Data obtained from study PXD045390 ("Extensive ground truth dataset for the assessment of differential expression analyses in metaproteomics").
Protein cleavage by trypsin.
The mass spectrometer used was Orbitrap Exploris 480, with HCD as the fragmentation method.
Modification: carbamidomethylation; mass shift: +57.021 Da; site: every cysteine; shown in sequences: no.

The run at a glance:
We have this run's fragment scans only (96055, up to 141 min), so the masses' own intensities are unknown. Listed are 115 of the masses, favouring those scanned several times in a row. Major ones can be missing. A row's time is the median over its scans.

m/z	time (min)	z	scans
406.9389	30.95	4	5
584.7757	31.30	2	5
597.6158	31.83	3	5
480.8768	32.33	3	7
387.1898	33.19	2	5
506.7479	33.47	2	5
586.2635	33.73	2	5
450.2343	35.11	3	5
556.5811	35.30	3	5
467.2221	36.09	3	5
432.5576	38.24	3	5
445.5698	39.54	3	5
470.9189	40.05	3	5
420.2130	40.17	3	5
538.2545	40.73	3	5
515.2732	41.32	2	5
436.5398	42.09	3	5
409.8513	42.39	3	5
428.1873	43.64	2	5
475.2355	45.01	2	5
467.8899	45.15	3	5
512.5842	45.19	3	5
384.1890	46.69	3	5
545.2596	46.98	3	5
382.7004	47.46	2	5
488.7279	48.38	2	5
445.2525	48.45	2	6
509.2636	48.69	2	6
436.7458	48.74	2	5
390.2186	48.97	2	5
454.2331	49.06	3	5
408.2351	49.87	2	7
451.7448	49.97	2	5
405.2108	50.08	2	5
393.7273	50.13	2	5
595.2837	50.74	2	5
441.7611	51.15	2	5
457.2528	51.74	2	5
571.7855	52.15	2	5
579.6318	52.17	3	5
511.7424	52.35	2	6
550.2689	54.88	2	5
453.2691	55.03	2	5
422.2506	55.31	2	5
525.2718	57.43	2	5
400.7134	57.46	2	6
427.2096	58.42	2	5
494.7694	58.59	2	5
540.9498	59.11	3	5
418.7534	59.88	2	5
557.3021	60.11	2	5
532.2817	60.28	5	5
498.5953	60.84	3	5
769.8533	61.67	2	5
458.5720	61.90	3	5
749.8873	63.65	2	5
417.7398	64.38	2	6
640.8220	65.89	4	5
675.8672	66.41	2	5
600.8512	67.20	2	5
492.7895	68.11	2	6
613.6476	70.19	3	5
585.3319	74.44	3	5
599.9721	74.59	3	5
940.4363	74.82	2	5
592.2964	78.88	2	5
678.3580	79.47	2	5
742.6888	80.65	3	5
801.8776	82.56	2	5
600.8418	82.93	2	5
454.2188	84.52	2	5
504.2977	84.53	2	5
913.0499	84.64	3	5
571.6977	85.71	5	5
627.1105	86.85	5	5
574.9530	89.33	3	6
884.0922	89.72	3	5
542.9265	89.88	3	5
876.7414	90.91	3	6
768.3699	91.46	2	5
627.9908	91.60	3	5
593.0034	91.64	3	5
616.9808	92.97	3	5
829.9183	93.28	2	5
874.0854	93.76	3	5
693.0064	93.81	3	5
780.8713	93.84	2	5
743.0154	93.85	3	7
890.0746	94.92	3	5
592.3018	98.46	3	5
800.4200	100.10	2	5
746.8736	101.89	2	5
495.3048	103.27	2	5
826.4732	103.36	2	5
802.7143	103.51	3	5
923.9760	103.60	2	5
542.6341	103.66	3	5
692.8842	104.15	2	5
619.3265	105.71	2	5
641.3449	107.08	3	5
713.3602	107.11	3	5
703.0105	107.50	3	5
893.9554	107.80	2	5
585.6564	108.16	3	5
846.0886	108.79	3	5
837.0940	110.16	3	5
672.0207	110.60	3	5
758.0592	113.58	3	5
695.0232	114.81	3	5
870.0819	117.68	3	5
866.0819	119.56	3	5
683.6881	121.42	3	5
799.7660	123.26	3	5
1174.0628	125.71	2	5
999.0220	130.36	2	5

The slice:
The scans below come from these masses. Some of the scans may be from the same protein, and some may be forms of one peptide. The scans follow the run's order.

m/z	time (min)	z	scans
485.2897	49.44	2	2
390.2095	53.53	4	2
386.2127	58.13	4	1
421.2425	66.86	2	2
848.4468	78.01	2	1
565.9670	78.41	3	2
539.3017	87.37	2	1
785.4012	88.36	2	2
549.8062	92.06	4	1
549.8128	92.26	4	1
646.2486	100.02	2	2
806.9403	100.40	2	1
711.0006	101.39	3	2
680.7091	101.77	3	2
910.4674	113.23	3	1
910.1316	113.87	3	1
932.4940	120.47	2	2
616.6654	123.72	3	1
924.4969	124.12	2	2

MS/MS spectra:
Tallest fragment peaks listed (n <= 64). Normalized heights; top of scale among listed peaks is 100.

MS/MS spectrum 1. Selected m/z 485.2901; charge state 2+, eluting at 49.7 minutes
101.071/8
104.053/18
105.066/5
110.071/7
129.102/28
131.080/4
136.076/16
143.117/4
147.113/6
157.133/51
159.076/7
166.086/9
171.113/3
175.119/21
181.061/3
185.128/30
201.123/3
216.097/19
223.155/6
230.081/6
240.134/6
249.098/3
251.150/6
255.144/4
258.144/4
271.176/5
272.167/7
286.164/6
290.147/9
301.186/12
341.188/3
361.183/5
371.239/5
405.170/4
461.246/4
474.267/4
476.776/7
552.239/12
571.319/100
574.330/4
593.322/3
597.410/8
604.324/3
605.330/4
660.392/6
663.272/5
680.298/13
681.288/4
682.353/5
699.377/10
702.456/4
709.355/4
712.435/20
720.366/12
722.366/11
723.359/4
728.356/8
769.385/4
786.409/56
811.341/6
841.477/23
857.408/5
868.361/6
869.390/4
What each peak is: y7+ 841.477, y1+ 175.119, y6+ 712.435, y5+ 597.410, precursor-NH3++ 476.776, b2-H2O+ 240.134, y3+ 371.239, y2-NH3+ 255.144, b2+ 258.144
Potential peptides:
- KEDLLVPR [99%]
Likely also present: TGMQFDDR (2+), giving b2+ 159.076, y2+ 290.147, y3+ 405.170, y4+ 552.239, y5+ 680.298, y6+ 811.341, y7+ 868.361

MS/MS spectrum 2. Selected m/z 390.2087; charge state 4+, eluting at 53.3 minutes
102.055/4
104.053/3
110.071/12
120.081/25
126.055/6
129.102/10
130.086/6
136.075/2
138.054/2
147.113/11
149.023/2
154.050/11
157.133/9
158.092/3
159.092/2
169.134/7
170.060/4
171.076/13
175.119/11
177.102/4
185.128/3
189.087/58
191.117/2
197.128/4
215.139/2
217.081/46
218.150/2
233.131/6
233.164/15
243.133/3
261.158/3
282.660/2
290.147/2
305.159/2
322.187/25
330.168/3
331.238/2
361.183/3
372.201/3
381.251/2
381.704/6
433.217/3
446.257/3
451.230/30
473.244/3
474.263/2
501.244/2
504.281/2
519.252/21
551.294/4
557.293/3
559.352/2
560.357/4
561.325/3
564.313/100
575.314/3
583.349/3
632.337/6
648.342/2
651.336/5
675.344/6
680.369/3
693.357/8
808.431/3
What each peak is: imm(H) 110.071, y1+ 147.113, y1-H2O+ 129.102, a2+ 233.131, y1-NH3+ 130.086, b2-CH4SO+ 197.128, y4+ 446.257, y9++ 473.244, y11++ 557.293, imm(M) 104.053, y6+ 680.369, y8+ 808.431, y2+ 218.150, b4-CH4SO+ 381.251, y3+ 331.238
Potential peptides:
- M(ox)LAIPAHGAPHDLAK [90%]

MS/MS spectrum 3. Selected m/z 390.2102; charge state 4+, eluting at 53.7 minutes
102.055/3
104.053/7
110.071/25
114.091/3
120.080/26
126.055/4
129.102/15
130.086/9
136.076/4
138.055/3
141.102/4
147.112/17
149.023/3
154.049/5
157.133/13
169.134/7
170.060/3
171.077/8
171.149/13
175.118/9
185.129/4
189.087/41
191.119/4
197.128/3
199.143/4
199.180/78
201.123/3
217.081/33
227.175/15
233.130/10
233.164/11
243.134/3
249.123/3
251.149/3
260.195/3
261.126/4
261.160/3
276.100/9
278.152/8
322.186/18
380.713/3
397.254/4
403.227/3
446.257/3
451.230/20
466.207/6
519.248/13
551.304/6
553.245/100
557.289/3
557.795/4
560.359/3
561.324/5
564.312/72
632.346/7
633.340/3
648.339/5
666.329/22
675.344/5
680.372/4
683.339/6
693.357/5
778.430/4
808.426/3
The same precursor as scan 2 and at about the same time. Recurring here: scan 2's y1+, y4+, y6+, y8+ and y11++.
What each peak is: imm(H) 110.071, y1+ 147.112, y1-H2O+ 129.102, a2+ 233.130, y1-NH3+ 130.086, imm(M) 104.053, y11++ isotope 557.795, b2+ 261.126, y6+ 680.372, y11++ 557.289, b2-CH4SO+ 197.128, y8+ 808.426, y2-NH3+ 201.123, y4+ 446.257
Potential peptides:
- M(ox)LAIPAHGAPHDLAK [90%]

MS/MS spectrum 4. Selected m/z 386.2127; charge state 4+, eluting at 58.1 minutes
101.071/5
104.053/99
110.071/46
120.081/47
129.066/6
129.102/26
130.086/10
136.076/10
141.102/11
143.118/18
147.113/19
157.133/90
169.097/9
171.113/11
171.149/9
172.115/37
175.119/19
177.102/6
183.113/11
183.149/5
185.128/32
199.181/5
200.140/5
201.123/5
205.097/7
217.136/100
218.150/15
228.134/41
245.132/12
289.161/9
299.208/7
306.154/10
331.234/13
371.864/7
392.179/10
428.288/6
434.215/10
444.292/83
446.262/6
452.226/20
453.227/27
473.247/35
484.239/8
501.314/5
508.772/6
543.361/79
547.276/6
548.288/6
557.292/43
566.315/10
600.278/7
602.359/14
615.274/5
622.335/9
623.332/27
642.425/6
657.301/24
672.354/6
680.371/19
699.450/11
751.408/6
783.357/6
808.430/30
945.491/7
Compared with scan 2, the neutral mass is about 15.98 Da lighter. Shared peaks include that scan's y1+, y2+, y3+, y4+, y6+, y8+, y9++ and y11++.
What each peak is: a2+ 217.136, imm(M) 104.053, imm(H) 110.071, y11++ 557.292, y9++ 473.247, y8+ 808.430, y1-H2O+ 129.102, y6+ 680.371, y1+ 147.113, y2+ 218.150, y3+ 331.234, b2+ 245.132, internal PAHGA 434.215, y1-NH3+ 130.086, internal PAH 306.154, y9+ 945.491, y11+++ 371.864, y4+ 446.262, y11-H2O++ 548.288, y7+ 751.408, y2-NH3+ 201.123, y2-H2O+ 200.140
Potential peptides:
- MLAIPAHGAPHDLAK [99%]

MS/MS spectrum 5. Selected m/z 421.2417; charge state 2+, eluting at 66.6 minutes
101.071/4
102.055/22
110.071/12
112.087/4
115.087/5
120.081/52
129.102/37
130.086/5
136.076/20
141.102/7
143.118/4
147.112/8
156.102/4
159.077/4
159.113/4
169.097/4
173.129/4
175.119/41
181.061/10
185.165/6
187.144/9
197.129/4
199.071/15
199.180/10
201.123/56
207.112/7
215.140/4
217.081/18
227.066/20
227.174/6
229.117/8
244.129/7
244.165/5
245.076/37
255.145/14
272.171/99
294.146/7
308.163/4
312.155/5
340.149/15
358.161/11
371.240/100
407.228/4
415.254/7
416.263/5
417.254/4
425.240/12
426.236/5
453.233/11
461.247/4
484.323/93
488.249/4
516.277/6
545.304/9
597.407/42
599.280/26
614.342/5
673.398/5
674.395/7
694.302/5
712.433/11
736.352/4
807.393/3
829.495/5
Relative to scan 1, the neutral mass is about 128.10 Da lighter. The peaks in common include scan 1's y1+, y3+, y5+ and y6+.
What each peak is: y3+ 371.240, y2+ 272.171, y4+ 484.323, internal DL-CO 201.123, y5+ 597.407, y1+ 175.119, b2+ 245.076, a1+ 102.055, b2-H2O+ 227.066, a2+ 217.081, b3-H2O+ 340.149, y2-NH3+ 255.145, y6+ 712.433, b4-H2O+ 453.233, b3+ 358.161, internal LL-CO 199.180, internal DL 229.117, internal LL 227.174, imm(R-NH3) 112.087, internal VP 197.129
Potential peptides:
- EDLLVPR [99%]

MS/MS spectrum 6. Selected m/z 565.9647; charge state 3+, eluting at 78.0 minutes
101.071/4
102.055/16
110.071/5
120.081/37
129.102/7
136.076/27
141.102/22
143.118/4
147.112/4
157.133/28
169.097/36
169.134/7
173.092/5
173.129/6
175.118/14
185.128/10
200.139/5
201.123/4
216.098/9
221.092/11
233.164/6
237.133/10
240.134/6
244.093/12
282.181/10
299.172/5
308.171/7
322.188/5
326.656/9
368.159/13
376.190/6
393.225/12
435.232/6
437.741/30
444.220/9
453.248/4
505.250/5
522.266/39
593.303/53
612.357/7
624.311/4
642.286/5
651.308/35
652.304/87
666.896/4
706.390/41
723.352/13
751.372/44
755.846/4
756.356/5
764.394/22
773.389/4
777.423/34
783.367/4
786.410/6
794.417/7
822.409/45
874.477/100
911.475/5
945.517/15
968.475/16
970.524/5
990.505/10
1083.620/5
What each peak is: y8+ 874.477, b6+ 652.304, y5+ 593.303, b8+ 822.409, b7+ 751.372, y6+ 706.390, y4+ 522.266, imm(F) 120.081, internal AP 169.097, y7+ 777.423, y8++ 437.741, internal AL-CO 157.133, internal AP-CO 141.102, imm(E) 102.055, y9+ 945.517, y1+ 175.118, y3+ 393.225, b2+ 237.133, internal AL 185.128, b10+ 990.505, internal PAL 282.181, internal SQ 216.098, b6++ 326.656, b3+ 308.171, a8+ 794.417, b7++ 376.190, internal APA 240.134, imm(H) 110.071, y2+ 322.188, b5-H2O+ 505.250, imm(Q) 101.071, a6+ 624.311
Potential peptides:
- VHASQEVAPALAEAFR [99%]
Likely also present: NEAGQILALDVKPGDR (3+), giving b2+ 244.093, y4+ 444.220, y7+ 786.410, y9+ 970.524, y10+ 1083.620

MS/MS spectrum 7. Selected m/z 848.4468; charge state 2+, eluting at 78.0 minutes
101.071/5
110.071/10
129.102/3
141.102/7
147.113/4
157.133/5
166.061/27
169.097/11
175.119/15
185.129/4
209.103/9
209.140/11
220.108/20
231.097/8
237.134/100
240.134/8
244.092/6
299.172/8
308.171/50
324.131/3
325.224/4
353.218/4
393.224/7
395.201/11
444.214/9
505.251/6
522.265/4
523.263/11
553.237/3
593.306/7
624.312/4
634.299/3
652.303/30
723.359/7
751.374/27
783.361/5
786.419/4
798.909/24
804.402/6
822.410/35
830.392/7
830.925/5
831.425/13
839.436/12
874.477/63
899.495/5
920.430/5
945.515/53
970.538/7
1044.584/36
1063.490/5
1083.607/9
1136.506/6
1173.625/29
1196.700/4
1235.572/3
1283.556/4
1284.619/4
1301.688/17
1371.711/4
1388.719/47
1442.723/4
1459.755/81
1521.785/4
Same neutral mass as scan 6, in a different charge state and at about the same time. The peaks in common include scan 6's b7+, b8+, y1+, y3+, y4+, y5+, y8+ and y9+.
What each peak is: b2+ 237.134, y14+ 1459.755, y8+ 874.477, y9+ 945.515, b3+ 308.171, y13+ 1388.719, y10+ 1044.584, b8+ 822.410, b6+ 652.303, y11+ 1173.625, b7+ 751.374, y15++ 798.909, y12+ 1301.688, y1+ 175.119, precursor-H2O++ 839.436, a2+ 209.140, b4+ 395.201, b5+ 523.263, internal AP 169.097, imm(H) 110.071, internal HA 209.103, internal APA 240.134, internal AP-CO 141.102, y5+ 593.306, y3+ 393.224, b5-H2O+ 505.251, b8-H2O+ 804.402, imm(Q) 101.071, internal AL-CO 157.133, a6+ 624.312, internal APAL 353.218, y4+ 522.265, internal AL 185.129, y14-NH3+ 1442.723, b6-H2O+ 634.299
Potential peptides:
- VHASQEVAPALAEAFR [99%]

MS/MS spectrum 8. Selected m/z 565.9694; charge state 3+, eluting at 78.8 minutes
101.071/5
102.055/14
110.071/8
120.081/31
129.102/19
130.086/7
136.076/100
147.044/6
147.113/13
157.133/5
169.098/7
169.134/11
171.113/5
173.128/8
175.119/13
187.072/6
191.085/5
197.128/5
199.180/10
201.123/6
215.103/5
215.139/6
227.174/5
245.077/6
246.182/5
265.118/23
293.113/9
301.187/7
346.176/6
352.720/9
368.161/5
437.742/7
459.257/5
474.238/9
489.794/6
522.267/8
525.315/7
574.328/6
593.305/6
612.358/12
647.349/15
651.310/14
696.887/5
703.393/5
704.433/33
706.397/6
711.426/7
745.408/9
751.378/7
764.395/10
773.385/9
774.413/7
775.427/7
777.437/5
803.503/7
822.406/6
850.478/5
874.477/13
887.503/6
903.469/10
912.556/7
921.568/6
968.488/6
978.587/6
Same neutral mass as scan 7, at another charge. Recurring here: scan 7's b7+, b8+, y1+, y4+, y5+ and y8+.
What each peak is: imm(F) 120.081, imm(E) 102.055, y8+ 874.477, y1+ 175.119, y4+ 522.267, imm(H) 110.071, y8++ 437.742, b7+ 751.378, y6+ 706.397, y5+ 593.305, b8+ 822.406, imm(Q) 101.071, y7+ 777.437
Potential peptides:
- VHASQEVAPALAEAFR [90%]
Likely also present: IM(ox)NVIGEPVDEAGPLVTAHKR (4+), giving b4+ 474.238, y5+ 612.358, y6+ 711.426, b7+ 773.385, y8+ 921.568, y9+ 978.587

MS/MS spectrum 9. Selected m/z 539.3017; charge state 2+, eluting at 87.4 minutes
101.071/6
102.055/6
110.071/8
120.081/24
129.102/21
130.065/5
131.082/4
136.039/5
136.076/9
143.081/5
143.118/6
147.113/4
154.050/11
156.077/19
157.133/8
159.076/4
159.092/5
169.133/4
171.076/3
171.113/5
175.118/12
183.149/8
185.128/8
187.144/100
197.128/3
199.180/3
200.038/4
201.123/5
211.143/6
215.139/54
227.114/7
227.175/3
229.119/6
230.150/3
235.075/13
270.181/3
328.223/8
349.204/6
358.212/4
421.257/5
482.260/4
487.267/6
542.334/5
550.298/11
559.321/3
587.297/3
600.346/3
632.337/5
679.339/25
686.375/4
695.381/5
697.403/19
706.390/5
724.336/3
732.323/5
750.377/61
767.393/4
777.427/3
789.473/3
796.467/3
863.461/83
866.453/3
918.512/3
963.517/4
What each peak is: a2+ 187.144, y7+ 863.461, y6+ 750.377, b2+ 215.139, y5+ 679.339, imm(F) 120.081, y1+ 175.118, y4+ 550.298, internal LA 185.128, b3+ 328.223, internal LA-CO 157.133, imm(E) 102.055, y3+ 421.257, b2-H2O+ 197.128, internal LL-CO 199.180, internal LL 227.175
Potential peptides:
- TLLAEEFVR [99%]
Likely also present: SM(ox)VEETKVPLFLAH (3+), giving y1+ 156.077, y2+ 227.114, b2+ 235.075, y4+ 487.267, y5+ 600.346, y6+ 697.403, y7+ 796.467

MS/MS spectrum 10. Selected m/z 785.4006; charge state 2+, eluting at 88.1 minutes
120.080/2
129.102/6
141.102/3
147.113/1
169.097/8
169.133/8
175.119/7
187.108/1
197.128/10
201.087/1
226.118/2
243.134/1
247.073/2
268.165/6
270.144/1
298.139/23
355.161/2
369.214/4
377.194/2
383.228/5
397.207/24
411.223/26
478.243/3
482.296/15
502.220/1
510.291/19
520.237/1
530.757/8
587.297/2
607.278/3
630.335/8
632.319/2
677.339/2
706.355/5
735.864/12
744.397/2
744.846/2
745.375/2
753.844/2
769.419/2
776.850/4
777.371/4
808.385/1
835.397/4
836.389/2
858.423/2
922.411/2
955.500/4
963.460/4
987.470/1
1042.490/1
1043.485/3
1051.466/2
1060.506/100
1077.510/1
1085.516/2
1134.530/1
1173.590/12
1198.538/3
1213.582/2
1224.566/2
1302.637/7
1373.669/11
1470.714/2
What each peak is: y9+ 1060.506, internal PAEL 411.223, b4+ 397.207, internal PAE 298.139, b5+ 510.291, a5+ 482.296, y10+ 1173.590, y13++ 735.864, y12+ 1373.669, b2+ 197.128, a2+ 169.133, y9++ 530.757, internal PA 169.097, y11+ 1302.637, y1+ 175.119, b3+ 268.165, y6+ 706.355, y8+ 963.460, y7+ 835.397, a4+ 369.214, y4+ 478.243, internal PA-CO 141.102, y9-NH3+ 1043.485, y10++ 587.297, internal PQ 226.118, y13+ 1470.714, internal PQE 355.161, y3+ 377.194, y9-H2O+ 1042.490, internal EL 243.134, internal AE 201.087
Potential peptides:
- VPAELPQEVETAMR [99%]

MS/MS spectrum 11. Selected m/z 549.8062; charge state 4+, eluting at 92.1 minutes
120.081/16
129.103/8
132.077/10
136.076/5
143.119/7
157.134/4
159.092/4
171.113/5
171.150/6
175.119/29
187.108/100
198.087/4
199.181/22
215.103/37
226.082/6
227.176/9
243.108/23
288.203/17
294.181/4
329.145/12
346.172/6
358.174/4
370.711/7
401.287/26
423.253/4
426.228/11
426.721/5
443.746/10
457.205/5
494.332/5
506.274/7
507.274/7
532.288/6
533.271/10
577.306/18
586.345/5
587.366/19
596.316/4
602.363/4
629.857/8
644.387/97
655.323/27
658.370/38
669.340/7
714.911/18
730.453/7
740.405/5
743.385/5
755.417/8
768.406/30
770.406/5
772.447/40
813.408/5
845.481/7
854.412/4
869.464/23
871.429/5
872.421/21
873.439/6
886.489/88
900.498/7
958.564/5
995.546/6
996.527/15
What each peak is: y13++ 658.370, b8+ 768.406, y1+ 175.119, b7+ 655.323, y14++ 714.911, y12++ 629.857, y7+ 845.481, y6+ 730.453, y11++ 586.345, y8+ 958.564, y5+ 602.363
Potential peptides:
- VPLAGCGILGSAAALDKDIAKR [90%]
Likely also present: DVNQGWLLR (2+), giving b2+ 215.103, y2+ 288.203, b3+ 329.145, y3+ 401.287, b4+ 457.205, y4+ 587.366, y5+ 644.387, y6+ 772.447, y7+ 886.489

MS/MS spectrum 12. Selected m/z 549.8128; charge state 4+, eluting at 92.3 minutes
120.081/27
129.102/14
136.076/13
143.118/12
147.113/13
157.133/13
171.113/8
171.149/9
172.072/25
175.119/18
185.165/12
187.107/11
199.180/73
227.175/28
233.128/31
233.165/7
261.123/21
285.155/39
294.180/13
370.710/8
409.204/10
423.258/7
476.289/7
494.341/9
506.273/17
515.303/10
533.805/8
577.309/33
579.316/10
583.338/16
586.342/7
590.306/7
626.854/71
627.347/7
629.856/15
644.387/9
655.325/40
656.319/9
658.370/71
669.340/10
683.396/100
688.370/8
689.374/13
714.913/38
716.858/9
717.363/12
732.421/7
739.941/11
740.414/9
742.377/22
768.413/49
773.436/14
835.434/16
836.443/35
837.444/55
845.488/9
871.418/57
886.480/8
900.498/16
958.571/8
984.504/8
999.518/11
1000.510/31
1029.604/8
Same precursor as scan 11 and at about the same time. Recurring here: scan 11's b8+, y1+, y7+, y8+, y11++, y12++, y13++ and y14++.
What each peak is: y13++ 658.370, b8+ 768.413, b7+ 655.325, y14++ 714.913, y1+ 175.119, y12++ 629.856, y9++ 515.303, a8+ 740.414, y7+ 845.488, y8+ 958.571, y9+ 1029.604, y11++ 586.342
Potential peptides:
- VPLAGCGILGSAAALDKDIAKR [90%]
Likely also present: LIEYGIDFK (2+), giving y1+ 147.113, b2+ 227.175, y2+ 294.180, y5+ 579.316, y6+ 742.377, y7+ 871.418, y8+ 984.504

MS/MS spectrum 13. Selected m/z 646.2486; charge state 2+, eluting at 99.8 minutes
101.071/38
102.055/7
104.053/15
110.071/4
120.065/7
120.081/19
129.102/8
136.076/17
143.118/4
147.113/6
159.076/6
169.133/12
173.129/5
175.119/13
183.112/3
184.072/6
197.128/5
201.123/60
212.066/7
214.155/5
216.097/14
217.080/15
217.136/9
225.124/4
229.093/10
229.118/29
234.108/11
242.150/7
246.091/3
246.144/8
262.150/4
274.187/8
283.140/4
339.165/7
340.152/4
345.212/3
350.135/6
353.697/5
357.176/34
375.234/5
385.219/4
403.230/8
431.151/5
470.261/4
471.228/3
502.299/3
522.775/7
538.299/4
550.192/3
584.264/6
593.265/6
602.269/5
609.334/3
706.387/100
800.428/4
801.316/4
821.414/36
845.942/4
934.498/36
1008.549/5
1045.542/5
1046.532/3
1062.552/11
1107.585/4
What each peak is: imm(F) 120.081, y2-NH3+ 217.080, imm(M) 104.053, y2-H2O+ 216.097, y2+ 234.108, b2+ 229.093, y1+ 120.065, b2-NH3+ 212.066, y1-H2O+ 102.055, b4+ 431.151, y5-NH3+ 550.192
Potential peptides:
- NNSDFFDSMNT [90%]
Likely also present: DLQLDPAYLSR (2+), giving y1+ 175.119, b2+ 229.118, y2+ 262.150, b3+ 357.176, y3+ 375.234, b4+ 470.261, y4+ 538.299, y5+ 609.334, y6+ 706.387, y7+ 821.414, y8+ 934.498, y9+ 1062.552

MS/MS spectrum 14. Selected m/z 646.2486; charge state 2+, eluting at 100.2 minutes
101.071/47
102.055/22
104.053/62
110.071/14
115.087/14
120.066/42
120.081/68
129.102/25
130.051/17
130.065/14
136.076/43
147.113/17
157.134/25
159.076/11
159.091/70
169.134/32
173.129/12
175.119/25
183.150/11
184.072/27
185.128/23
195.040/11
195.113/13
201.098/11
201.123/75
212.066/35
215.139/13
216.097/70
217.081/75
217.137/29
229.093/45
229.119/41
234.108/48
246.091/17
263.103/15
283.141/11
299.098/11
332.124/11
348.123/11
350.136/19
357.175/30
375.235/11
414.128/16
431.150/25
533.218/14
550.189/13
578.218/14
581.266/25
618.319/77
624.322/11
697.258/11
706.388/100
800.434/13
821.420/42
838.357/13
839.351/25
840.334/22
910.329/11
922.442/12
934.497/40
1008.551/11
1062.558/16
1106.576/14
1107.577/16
The same precursor as scan 13 and at about the same time. Recurring here: that scan's b2+, b4+, y1+ and y2+.
What each peak is: y2-NH3+ 217.081, y2-H2O+ 216.097, imm(F) 120.081, imm(M) 104.053, y2+ 234.108, b2+ 229.093, y1+ 120.066, b2-NH3+ 212.066, b4+ 431.150, y1-H2O+ 102.055, internal SDF 350.136, b4-NH3+ 414.128, b5+ 578.218, y5-NH3+ 550.189, y3-NH3+ 348.123, b8-NH3+ 910.329, b3-NH3+ 299.098, y6-NH3+ 697.258, a2+ 201.098, internal SDF-H2O 332.124
Potential peptides:
- NNSDFFDSMNT [99%]
Likely also present: DLQLDPAYLSR (2+), giving y1+ 175.119, b2+ 229.119, b3+ 357.175, y3+ 375.235, y6+ 706.388, y8+ 934.497, y9+ 1062.558

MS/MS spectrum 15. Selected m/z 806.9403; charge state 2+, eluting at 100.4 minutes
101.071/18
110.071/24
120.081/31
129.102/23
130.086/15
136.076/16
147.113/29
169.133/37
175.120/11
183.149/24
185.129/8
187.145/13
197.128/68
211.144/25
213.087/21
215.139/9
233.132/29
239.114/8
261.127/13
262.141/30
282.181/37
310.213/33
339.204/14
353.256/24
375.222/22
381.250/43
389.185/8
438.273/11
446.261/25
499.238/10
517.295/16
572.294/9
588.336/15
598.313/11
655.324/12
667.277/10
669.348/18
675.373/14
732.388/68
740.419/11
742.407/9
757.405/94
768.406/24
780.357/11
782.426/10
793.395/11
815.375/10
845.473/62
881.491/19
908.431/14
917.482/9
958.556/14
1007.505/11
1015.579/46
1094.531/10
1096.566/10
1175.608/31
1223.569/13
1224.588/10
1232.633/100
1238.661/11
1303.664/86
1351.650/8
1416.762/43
Compared with scan 12, this peptide measures about 583.36 Da lighter. The peaks in common include scan 12's b7+ and b8+. Moved by the same mass: that scan's y8+ to 375.222 (y3+ here).
What each peak is: y13+ 1232.633, y16++ 757.405, y14+ 1303.664, b2+ 197.128, y8+ 732.388, y9+ 845.473, y11+ 1015.579, b4+ 381.250, y15+ 1416.762, internal PLA 282.181, a2+ 169.133, b3+ 310.213, y12+ 1175.608, y2+ 262.141, y1+ 147.113, y4+ 446.261, internal PL 211.144, internal PL-CO 183.149, b8+ 768.406, a4+ 353.256, y1-H2O+ 129.102, y3+ 375.222, b9+ 881.491, y5+ 517.295, y6+ 588.336, y1-NH3+ 130.086, y7+ 675.373, y10+ 958.556, internal PLAG 339.204, b7+ 655.324, b5+ 438.273, b14+ 1238.661, internal LA 185.129
Potential peptides:
- VPLAGCGILGSAAALDK [99%]

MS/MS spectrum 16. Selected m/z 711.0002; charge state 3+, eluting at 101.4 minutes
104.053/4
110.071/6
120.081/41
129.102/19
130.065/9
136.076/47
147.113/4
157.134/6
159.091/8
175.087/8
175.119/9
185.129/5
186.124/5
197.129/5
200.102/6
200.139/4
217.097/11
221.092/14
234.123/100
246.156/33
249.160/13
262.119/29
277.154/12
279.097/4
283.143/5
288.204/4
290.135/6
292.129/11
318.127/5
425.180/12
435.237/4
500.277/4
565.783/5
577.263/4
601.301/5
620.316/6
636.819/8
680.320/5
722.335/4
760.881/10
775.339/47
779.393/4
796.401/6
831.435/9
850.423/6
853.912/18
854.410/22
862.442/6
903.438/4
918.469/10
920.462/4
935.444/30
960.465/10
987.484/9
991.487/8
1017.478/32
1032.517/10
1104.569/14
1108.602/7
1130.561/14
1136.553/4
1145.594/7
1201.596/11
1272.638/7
What each peak is: a2+ 234.123, imm(Y) 136.076, y7+ 775.339, imm(F) 120.081, y2+ 246.156, y10+ 1017.478, y18++ 935.444, b2+ 262.119, y17++ isotope 854.410, y17++ 853.912, y11+ 1130.561, b3+ 425.180, y12+ 1201.596, y9+ 960.465, y15++ 760.881, y1+ 175.119, y13++ 636.819, y13+ 1272.638, y16++ 796.401, internal AL-CO 157.134, y11++ 565.783, y12++ 601.301, internal AL 185.129, internal GK 186.124, y8+ 903.438, imm(M) 104.053, internal YD 279.097
Potential peptides:
- NFYDATFAALGGKPGEMDAR [99%]

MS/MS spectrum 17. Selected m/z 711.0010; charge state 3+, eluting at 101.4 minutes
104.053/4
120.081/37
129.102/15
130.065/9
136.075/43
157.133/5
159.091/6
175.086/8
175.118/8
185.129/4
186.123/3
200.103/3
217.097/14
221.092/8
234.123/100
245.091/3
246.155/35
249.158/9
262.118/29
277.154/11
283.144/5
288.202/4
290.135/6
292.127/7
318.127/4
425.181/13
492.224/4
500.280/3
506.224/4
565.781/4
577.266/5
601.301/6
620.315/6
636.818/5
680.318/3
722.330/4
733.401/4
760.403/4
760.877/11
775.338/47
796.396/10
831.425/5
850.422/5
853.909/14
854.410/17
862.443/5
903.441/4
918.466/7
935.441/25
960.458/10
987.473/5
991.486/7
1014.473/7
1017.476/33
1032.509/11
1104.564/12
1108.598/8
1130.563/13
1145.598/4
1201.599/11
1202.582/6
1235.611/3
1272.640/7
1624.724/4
Same precursor as scan 16 and at about the same time. The peaks in common include that scan's y12+, y12++, y13+, y13++, y15++, y16++, y17++ and y18++.
What each peak is: a2+ 234.123, y7+ 775.338, imm(Y) 136.075, imm(F) 120.081, y2+ 246.155, y10+ 1017.476, b2+ 262.118, y18++ 935.441, y17++ isotope 854.410, y17++ 853.909, y11+ 1130.563, b3+ 425.181, y12+ 1201.599, y15++ 760.877, y16++ 796.396, y9+ 960.458, y1+ 175.118, y13+ 1272.640, y12++ 601.301, internal AL-CO 157.133, y13++ 636.818, internal AL 185.129, y4+ 492.224, y8+ 903.441, imm(M) 104.053, y11++ 565.781, internal GK 186.123, b2-NH3+ 245.091
Potential peptides:
- NFYDATFAALGGKPGEMDAR [99%]

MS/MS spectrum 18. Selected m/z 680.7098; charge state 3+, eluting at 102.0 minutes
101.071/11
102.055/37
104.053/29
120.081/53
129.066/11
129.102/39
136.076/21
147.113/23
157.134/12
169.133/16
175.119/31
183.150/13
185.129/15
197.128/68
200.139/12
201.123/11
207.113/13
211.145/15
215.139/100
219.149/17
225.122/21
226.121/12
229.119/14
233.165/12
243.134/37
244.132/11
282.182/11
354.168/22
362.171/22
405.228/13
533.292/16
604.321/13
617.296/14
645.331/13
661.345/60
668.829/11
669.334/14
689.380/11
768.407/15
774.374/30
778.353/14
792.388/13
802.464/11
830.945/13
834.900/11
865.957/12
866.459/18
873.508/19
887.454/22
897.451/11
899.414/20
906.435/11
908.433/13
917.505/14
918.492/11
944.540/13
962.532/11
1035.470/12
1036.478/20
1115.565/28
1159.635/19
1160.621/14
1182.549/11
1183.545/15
Relative to scan 11, the neutral mass is about 156.09 Da lighter. Shared peaks include scan 11's b8+. Shifted by that mass: scan 11's y7+ to 689.380 (y6+ here), y8+ to 802.464 (y7+ here).
What each peak is: b2+ 197.128, y1-H2O+ 129.102, y1+ 147.113, y12+ 1159.635, y8+ 873.508, y18++ isotope 866.459, a2+ 169.133, b8+ 768.407, y9+ 944.540, y2-H2O+ 200.139, y18++ 865.957, y7+ 802.464, y2-NH3+ 201.123, y6+ 689.380
Potential peptides:
- VPLAGCGILGSAAALDKDIAK [90%]
Likely also present: EIELEDKFENMGAQMVR (3+), giving y1+ 175.119, b2+ 243.134, y3+ 405.228, y5+ 604.321, y6+ 661.345, y7+ 792.388, y9+ 1035.470

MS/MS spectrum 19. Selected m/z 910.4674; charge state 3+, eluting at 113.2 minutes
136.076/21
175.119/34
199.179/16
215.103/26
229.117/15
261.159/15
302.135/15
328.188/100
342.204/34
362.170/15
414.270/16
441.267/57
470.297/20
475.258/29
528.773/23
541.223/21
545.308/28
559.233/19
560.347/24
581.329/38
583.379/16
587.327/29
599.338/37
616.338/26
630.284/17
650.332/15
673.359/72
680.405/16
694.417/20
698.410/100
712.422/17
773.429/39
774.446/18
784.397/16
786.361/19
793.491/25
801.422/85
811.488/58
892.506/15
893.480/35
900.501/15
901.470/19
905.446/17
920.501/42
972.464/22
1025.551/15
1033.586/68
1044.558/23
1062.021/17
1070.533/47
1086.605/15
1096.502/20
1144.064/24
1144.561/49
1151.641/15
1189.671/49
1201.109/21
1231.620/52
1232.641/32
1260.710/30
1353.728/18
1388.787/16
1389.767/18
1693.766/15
What each peak is: b3+ 328.188, y8+ 801.422, y7+ 673.359, b4+ 441.267, y22++ isotope 1144.561, y21++ 1070.533, y1+ 175.119, internal DIL 342.204, y5+ 545.308, b2+ 215.103, y6+ 616.338, y22++ 1144.064, y11+ 1044.558, y19++ 972.464, imm(Y) 136.076, b17-H2O++ 905.446, y21-NH3++ 1062.021, y8-NH3+ 784.397, y17+ 1693.766, y9+ 900.501
Potential peptides:
- VDILFPVLHGQYGEDGSVQGAAEVAR as its M+2 isotope [99%]

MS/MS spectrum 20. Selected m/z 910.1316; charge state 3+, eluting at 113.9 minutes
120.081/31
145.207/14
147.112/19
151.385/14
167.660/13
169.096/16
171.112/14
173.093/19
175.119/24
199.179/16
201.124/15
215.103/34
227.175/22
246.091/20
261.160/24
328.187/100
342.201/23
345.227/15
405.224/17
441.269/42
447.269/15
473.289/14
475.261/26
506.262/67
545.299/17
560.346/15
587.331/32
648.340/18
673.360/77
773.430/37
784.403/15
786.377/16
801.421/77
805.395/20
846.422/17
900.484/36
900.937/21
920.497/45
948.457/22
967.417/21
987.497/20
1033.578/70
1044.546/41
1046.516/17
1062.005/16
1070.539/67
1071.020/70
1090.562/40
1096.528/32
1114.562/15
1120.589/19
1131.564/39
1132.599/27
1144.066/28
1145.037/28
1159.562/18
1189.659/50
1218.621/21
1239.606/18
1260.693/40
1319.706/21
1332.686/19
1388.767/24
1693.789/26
What each peak is: b3+ 328.187, y8+ 801.421, y7+ 673.360, y21++ 1070.539, b4+ 441.269, y11+ 1044.546, y9+ 900.484, b2+ 215.103, imm(F) 120.081, y22++ 1144.066, y17+ 1693.789, y1+ 175.119, internal DIL 342.201, y12+ 1159.562, y5+ 545.299, y21-NH3++ 1062.005, y8-NH3+ 784.403, y3+ 345.227, internal PVLH 447.269
Potential peptides:
- VDILFPVLHGQYGEDGSVQGAAEVAR as its M+1 isotope [99%]

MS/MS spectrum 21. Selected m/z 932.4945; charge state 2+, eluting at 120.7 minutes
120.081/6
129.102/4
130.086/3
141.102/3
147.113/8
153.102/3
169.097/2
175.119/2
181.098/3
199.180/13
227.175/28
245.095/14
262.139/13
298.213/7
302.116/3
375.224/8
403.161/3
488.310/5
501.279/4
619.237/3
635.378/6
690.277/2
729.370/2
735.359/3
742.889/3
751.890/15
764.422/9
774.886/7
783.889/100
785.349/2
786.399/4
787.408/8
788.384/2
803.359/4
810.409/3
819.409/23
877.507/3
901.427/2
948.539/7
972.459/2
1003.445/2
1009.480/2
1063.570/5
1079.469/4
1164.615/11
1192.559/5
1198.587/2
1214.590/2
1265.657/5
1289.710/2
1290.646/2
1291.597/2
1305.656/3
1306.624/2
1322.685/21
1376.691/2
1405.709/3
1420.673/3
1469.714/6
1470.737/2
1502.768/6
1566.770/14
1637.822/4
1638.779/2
What each peak is: y14++ 783.889, b2+ 227.175, y15++ 819.409, y12+ 1322.685, y14-CH4SO++ 751.890, y14+ 1566.770, internal PM(ox) 245.095, a2+ 199.180, y2+ 262.139, y10+ 1164.615, y6+ 764.422, y15-CH4SO++ 787.408, y3+ 375.224, y1+ 147.113, b3+ 298.213, y8+ 948.539, y14-H2O++ 774.886, y13+ 1469.714, y14-CH4SO+ 1502.768, y5+ 635.378, imm(F) 120.081, y4+ 488.310, y9+ 1063.570, y11+ 1265.657, y1-H2O+ 129.102, y15+ 1637.822, y12-NH3+ 1305.656, internal PM(ox)GT 403.161, internal PM(ox)GTTD 619.237, y7+ 877.507, y15-H2O++ 810.409, internal AP-CO 141.102, internal PM(ox)G 302.116, y13++ 735.359, y1-NH3+ 130.086, b13+ 1376.691, internal AP 169.097
Potential peptides:
- ILAPM(ox)GTTDAIEFLIDK [99%]

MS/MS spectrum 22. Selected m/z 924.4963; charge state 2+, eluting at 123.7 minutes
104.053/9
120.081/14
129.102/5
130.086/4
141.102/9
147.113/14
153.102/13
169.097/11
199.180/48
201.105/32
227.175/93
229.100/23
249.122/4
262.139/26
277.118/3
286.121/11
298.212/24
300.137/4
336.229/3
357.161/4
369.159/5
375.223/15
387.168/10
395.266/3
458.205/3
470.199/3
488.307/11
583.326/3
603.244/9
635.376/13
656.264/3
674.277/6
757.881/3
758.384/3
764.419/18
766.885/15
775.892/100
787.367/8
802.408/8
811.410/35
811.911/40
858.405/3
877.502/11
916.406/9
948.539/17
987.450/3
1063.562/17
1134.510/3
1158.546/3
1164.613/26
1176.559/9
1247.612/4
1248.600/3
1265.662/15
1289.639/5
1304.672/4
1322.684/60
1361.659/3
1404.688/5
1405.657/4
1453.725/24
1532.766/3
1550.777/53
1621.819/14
Relative to scan 21, the neutral mass is about 16.00 Da lighter. Recurring here: scan 21's y5+, y6+, y7+, y8+, y9+, y10+, y11+ and y12+. Moved by the same mass, divided by the ion's charge: scan 21's y13+ to 1453.725, y14+ to 1550.777, y14++ to 775.892, y15+ to 1621.819, y15++ to 811.410.
What each peak is: y14++ 775.892, b2+ 227.175, y12+ 1322.684, y14+ 1550.777, a2+ 199.180, y15++ isotope 811.911, y15++ 811.410, internal PM-CO 201.105, y2+ 262.139, y10+ 1164.613, b3+ 298.212, y13+ 1453.725, internal PM 229.100, y6+ 764.419, y8+ 948.539, y9+ 1063.562, y11+ 1265.662, y14-H2O++ 766.885, y3+ 375.223, imm(F) 120.081, y15+ 1621.819, y1+ 147.113, y5+ 635.376, internal PMG 286.121, internal AP 169.097, y7+ 877.502, y4+ 488.307, internal PMGT 387.168, internal AP-CO 141.102, internal PMGTTD 603.244, imm(M) 104.053, y15-H2O++ 802.408, y1-H2O+ 129.102, y12-H2O+ 1304.672, internal APMG 357.161, internal EF-CO 249.122, y1-NH3+ 130.086, internal APM 300.137, y14-H2O+ 1532.766, b6+ 583.326, b4+ 395.266, internal EF 277.118
Potential peptides:
- ILAPMGTTDAIEFLIDK [99%]

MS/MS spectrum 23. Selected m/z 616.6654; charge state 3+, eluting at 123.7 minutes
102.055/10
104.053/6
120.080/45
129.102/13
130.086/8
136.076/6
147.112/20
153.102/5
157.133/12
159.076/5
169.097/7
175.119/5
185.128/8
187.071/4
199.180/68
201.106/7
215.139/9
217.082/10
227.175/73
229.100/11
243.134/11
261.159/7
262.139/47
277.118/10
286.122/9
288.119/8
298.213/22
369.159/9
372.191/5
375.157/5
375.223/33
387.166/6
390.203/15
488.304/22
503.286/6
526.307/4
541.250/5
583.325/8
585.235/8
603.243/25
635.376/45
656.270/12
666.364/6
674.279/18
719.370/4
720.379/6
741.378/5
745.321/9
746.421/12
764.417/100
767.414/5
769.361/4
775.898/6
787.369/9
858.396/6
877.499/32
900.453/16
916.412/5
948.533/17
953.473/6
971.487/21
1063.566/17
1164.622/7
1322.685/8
Same neutral mass as scan 22, in a different charge state and at about the same time. Recurring here: that scan's y5+, y6+, y7+, y8+, y9+, y10+, y12+ and y14++.
What each peak is: y6+ 764.417, b2+ 227.175, a2+ 199.180, y2+ 262.139, imm(F) 120.080, y5+ 635.376, y3+ 375.223, y7+ 877.499, internal PMGTTD 603.243, b3+ 298.213, y4+ 488.304, b10+ 971.487, y1+ 147.112, y8+ 948.533, y9+ 1063.566, b9+ 900.453, internal IEF 390.203, y1-H2O+ 129.102, internal LA-CO 157.133, internal PM 229.100, internal IE 243.134, imm(E) 102.055, internal TD 217.082, internal EF 277.118, internal IE-CO 215.139, internal PMG 286.122, b6+ 583.325, internal LA 185.128, y12+ 1322.685, internal TDA 288.119, y1-NH3+ 130.086, internal PM-CO 201.106, y10+ 1164.622, internal AP 169.097, internal FL 261.159, b10-H2O+ 953.473, b7-H2O+ 666.364, internal IEFL 503.286, y14++ 775.898, internal PMGT 387.166, imm(M) 104.053, internal IEF-H2O 372.191, internal GT 159.076, b8-H2O+ 767.414, b5+ 526.307, internal DA 187.071
Potential peptides:
- ILAPMGTTDAIEFLIDK [99%]

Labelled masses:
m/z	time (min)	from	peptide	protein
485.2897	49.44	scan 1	KEDLLVPR	rho
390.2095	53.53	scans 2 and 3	M(ox)LAIPAHGAPHDLAK	ddlA
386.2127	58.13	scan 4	MLAIPAHGAPHDLAK	ddlA
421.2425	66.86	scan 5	EDLLVPR	rho
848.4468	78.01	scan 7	VHASQEVAPALAEAFR	ddlA
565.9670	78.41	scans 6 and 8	VHASQEVAPALAEAFR	ddlA
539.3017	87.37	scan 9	TLLAEEFVR	ddlA
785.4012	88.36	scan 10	VPAELPQEVETAMR	ddlA
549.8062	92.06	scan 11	VPLAGCGILGSAAALDKDIAKR	ddlA
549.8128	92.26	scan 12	VPLAGCGILGSAAALDKDIAKR	ddlA
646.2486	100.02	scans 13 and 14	NNSDFFDSMNT	rho
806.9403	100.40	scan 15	VPLAGCGILGSAAALDK	ddlA
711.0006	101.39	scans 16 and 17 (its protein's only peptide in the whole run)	NFYDATFAALGGKPGEMDAR	VOC domain-containing protein (Q1MK03) (rests on one peptide)
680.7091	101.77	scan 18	VPLAGCGILGSAAALDKDIAK	ddlA
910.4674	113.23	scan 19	VDILFPVLHGQYGEDGSVQGAAEVAR as its M+2 isotope	ddlA
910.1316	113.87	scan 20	VDILFPVLHGQYGEDGSVQGAAEVAR as its M+1 isotope	ddlA
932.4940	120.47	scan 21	ILAPM(ox)GTTDAIEFLIDK	rho
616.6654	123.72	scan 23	ILAPMGTTDAIEFLIDK	rho
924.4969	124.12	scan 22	ILAPMGTTDAIEFLIDK	rho

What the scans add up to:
- Scans 1, 5, 13, 14, 21, 22 and 23: 4 peptides of Transcription termination factor Rho (rho, Q1MA17, Rhizobium johnstonii). These scans cover residues 370-377, 389-405 and 411-421 of its 421 residues.
- Scans 2, 3, 4, 6, 7, 8, 9, 10, 11, 12, 15, 18, 19 and 20: 8 peptides of D-alanine--D-alanine ligase (ddlA, Q1MFI3, Rhizobium johnstonii). These scans cover residues 82-144, 194-209, 213-221 and 270-283 of its 358 residues.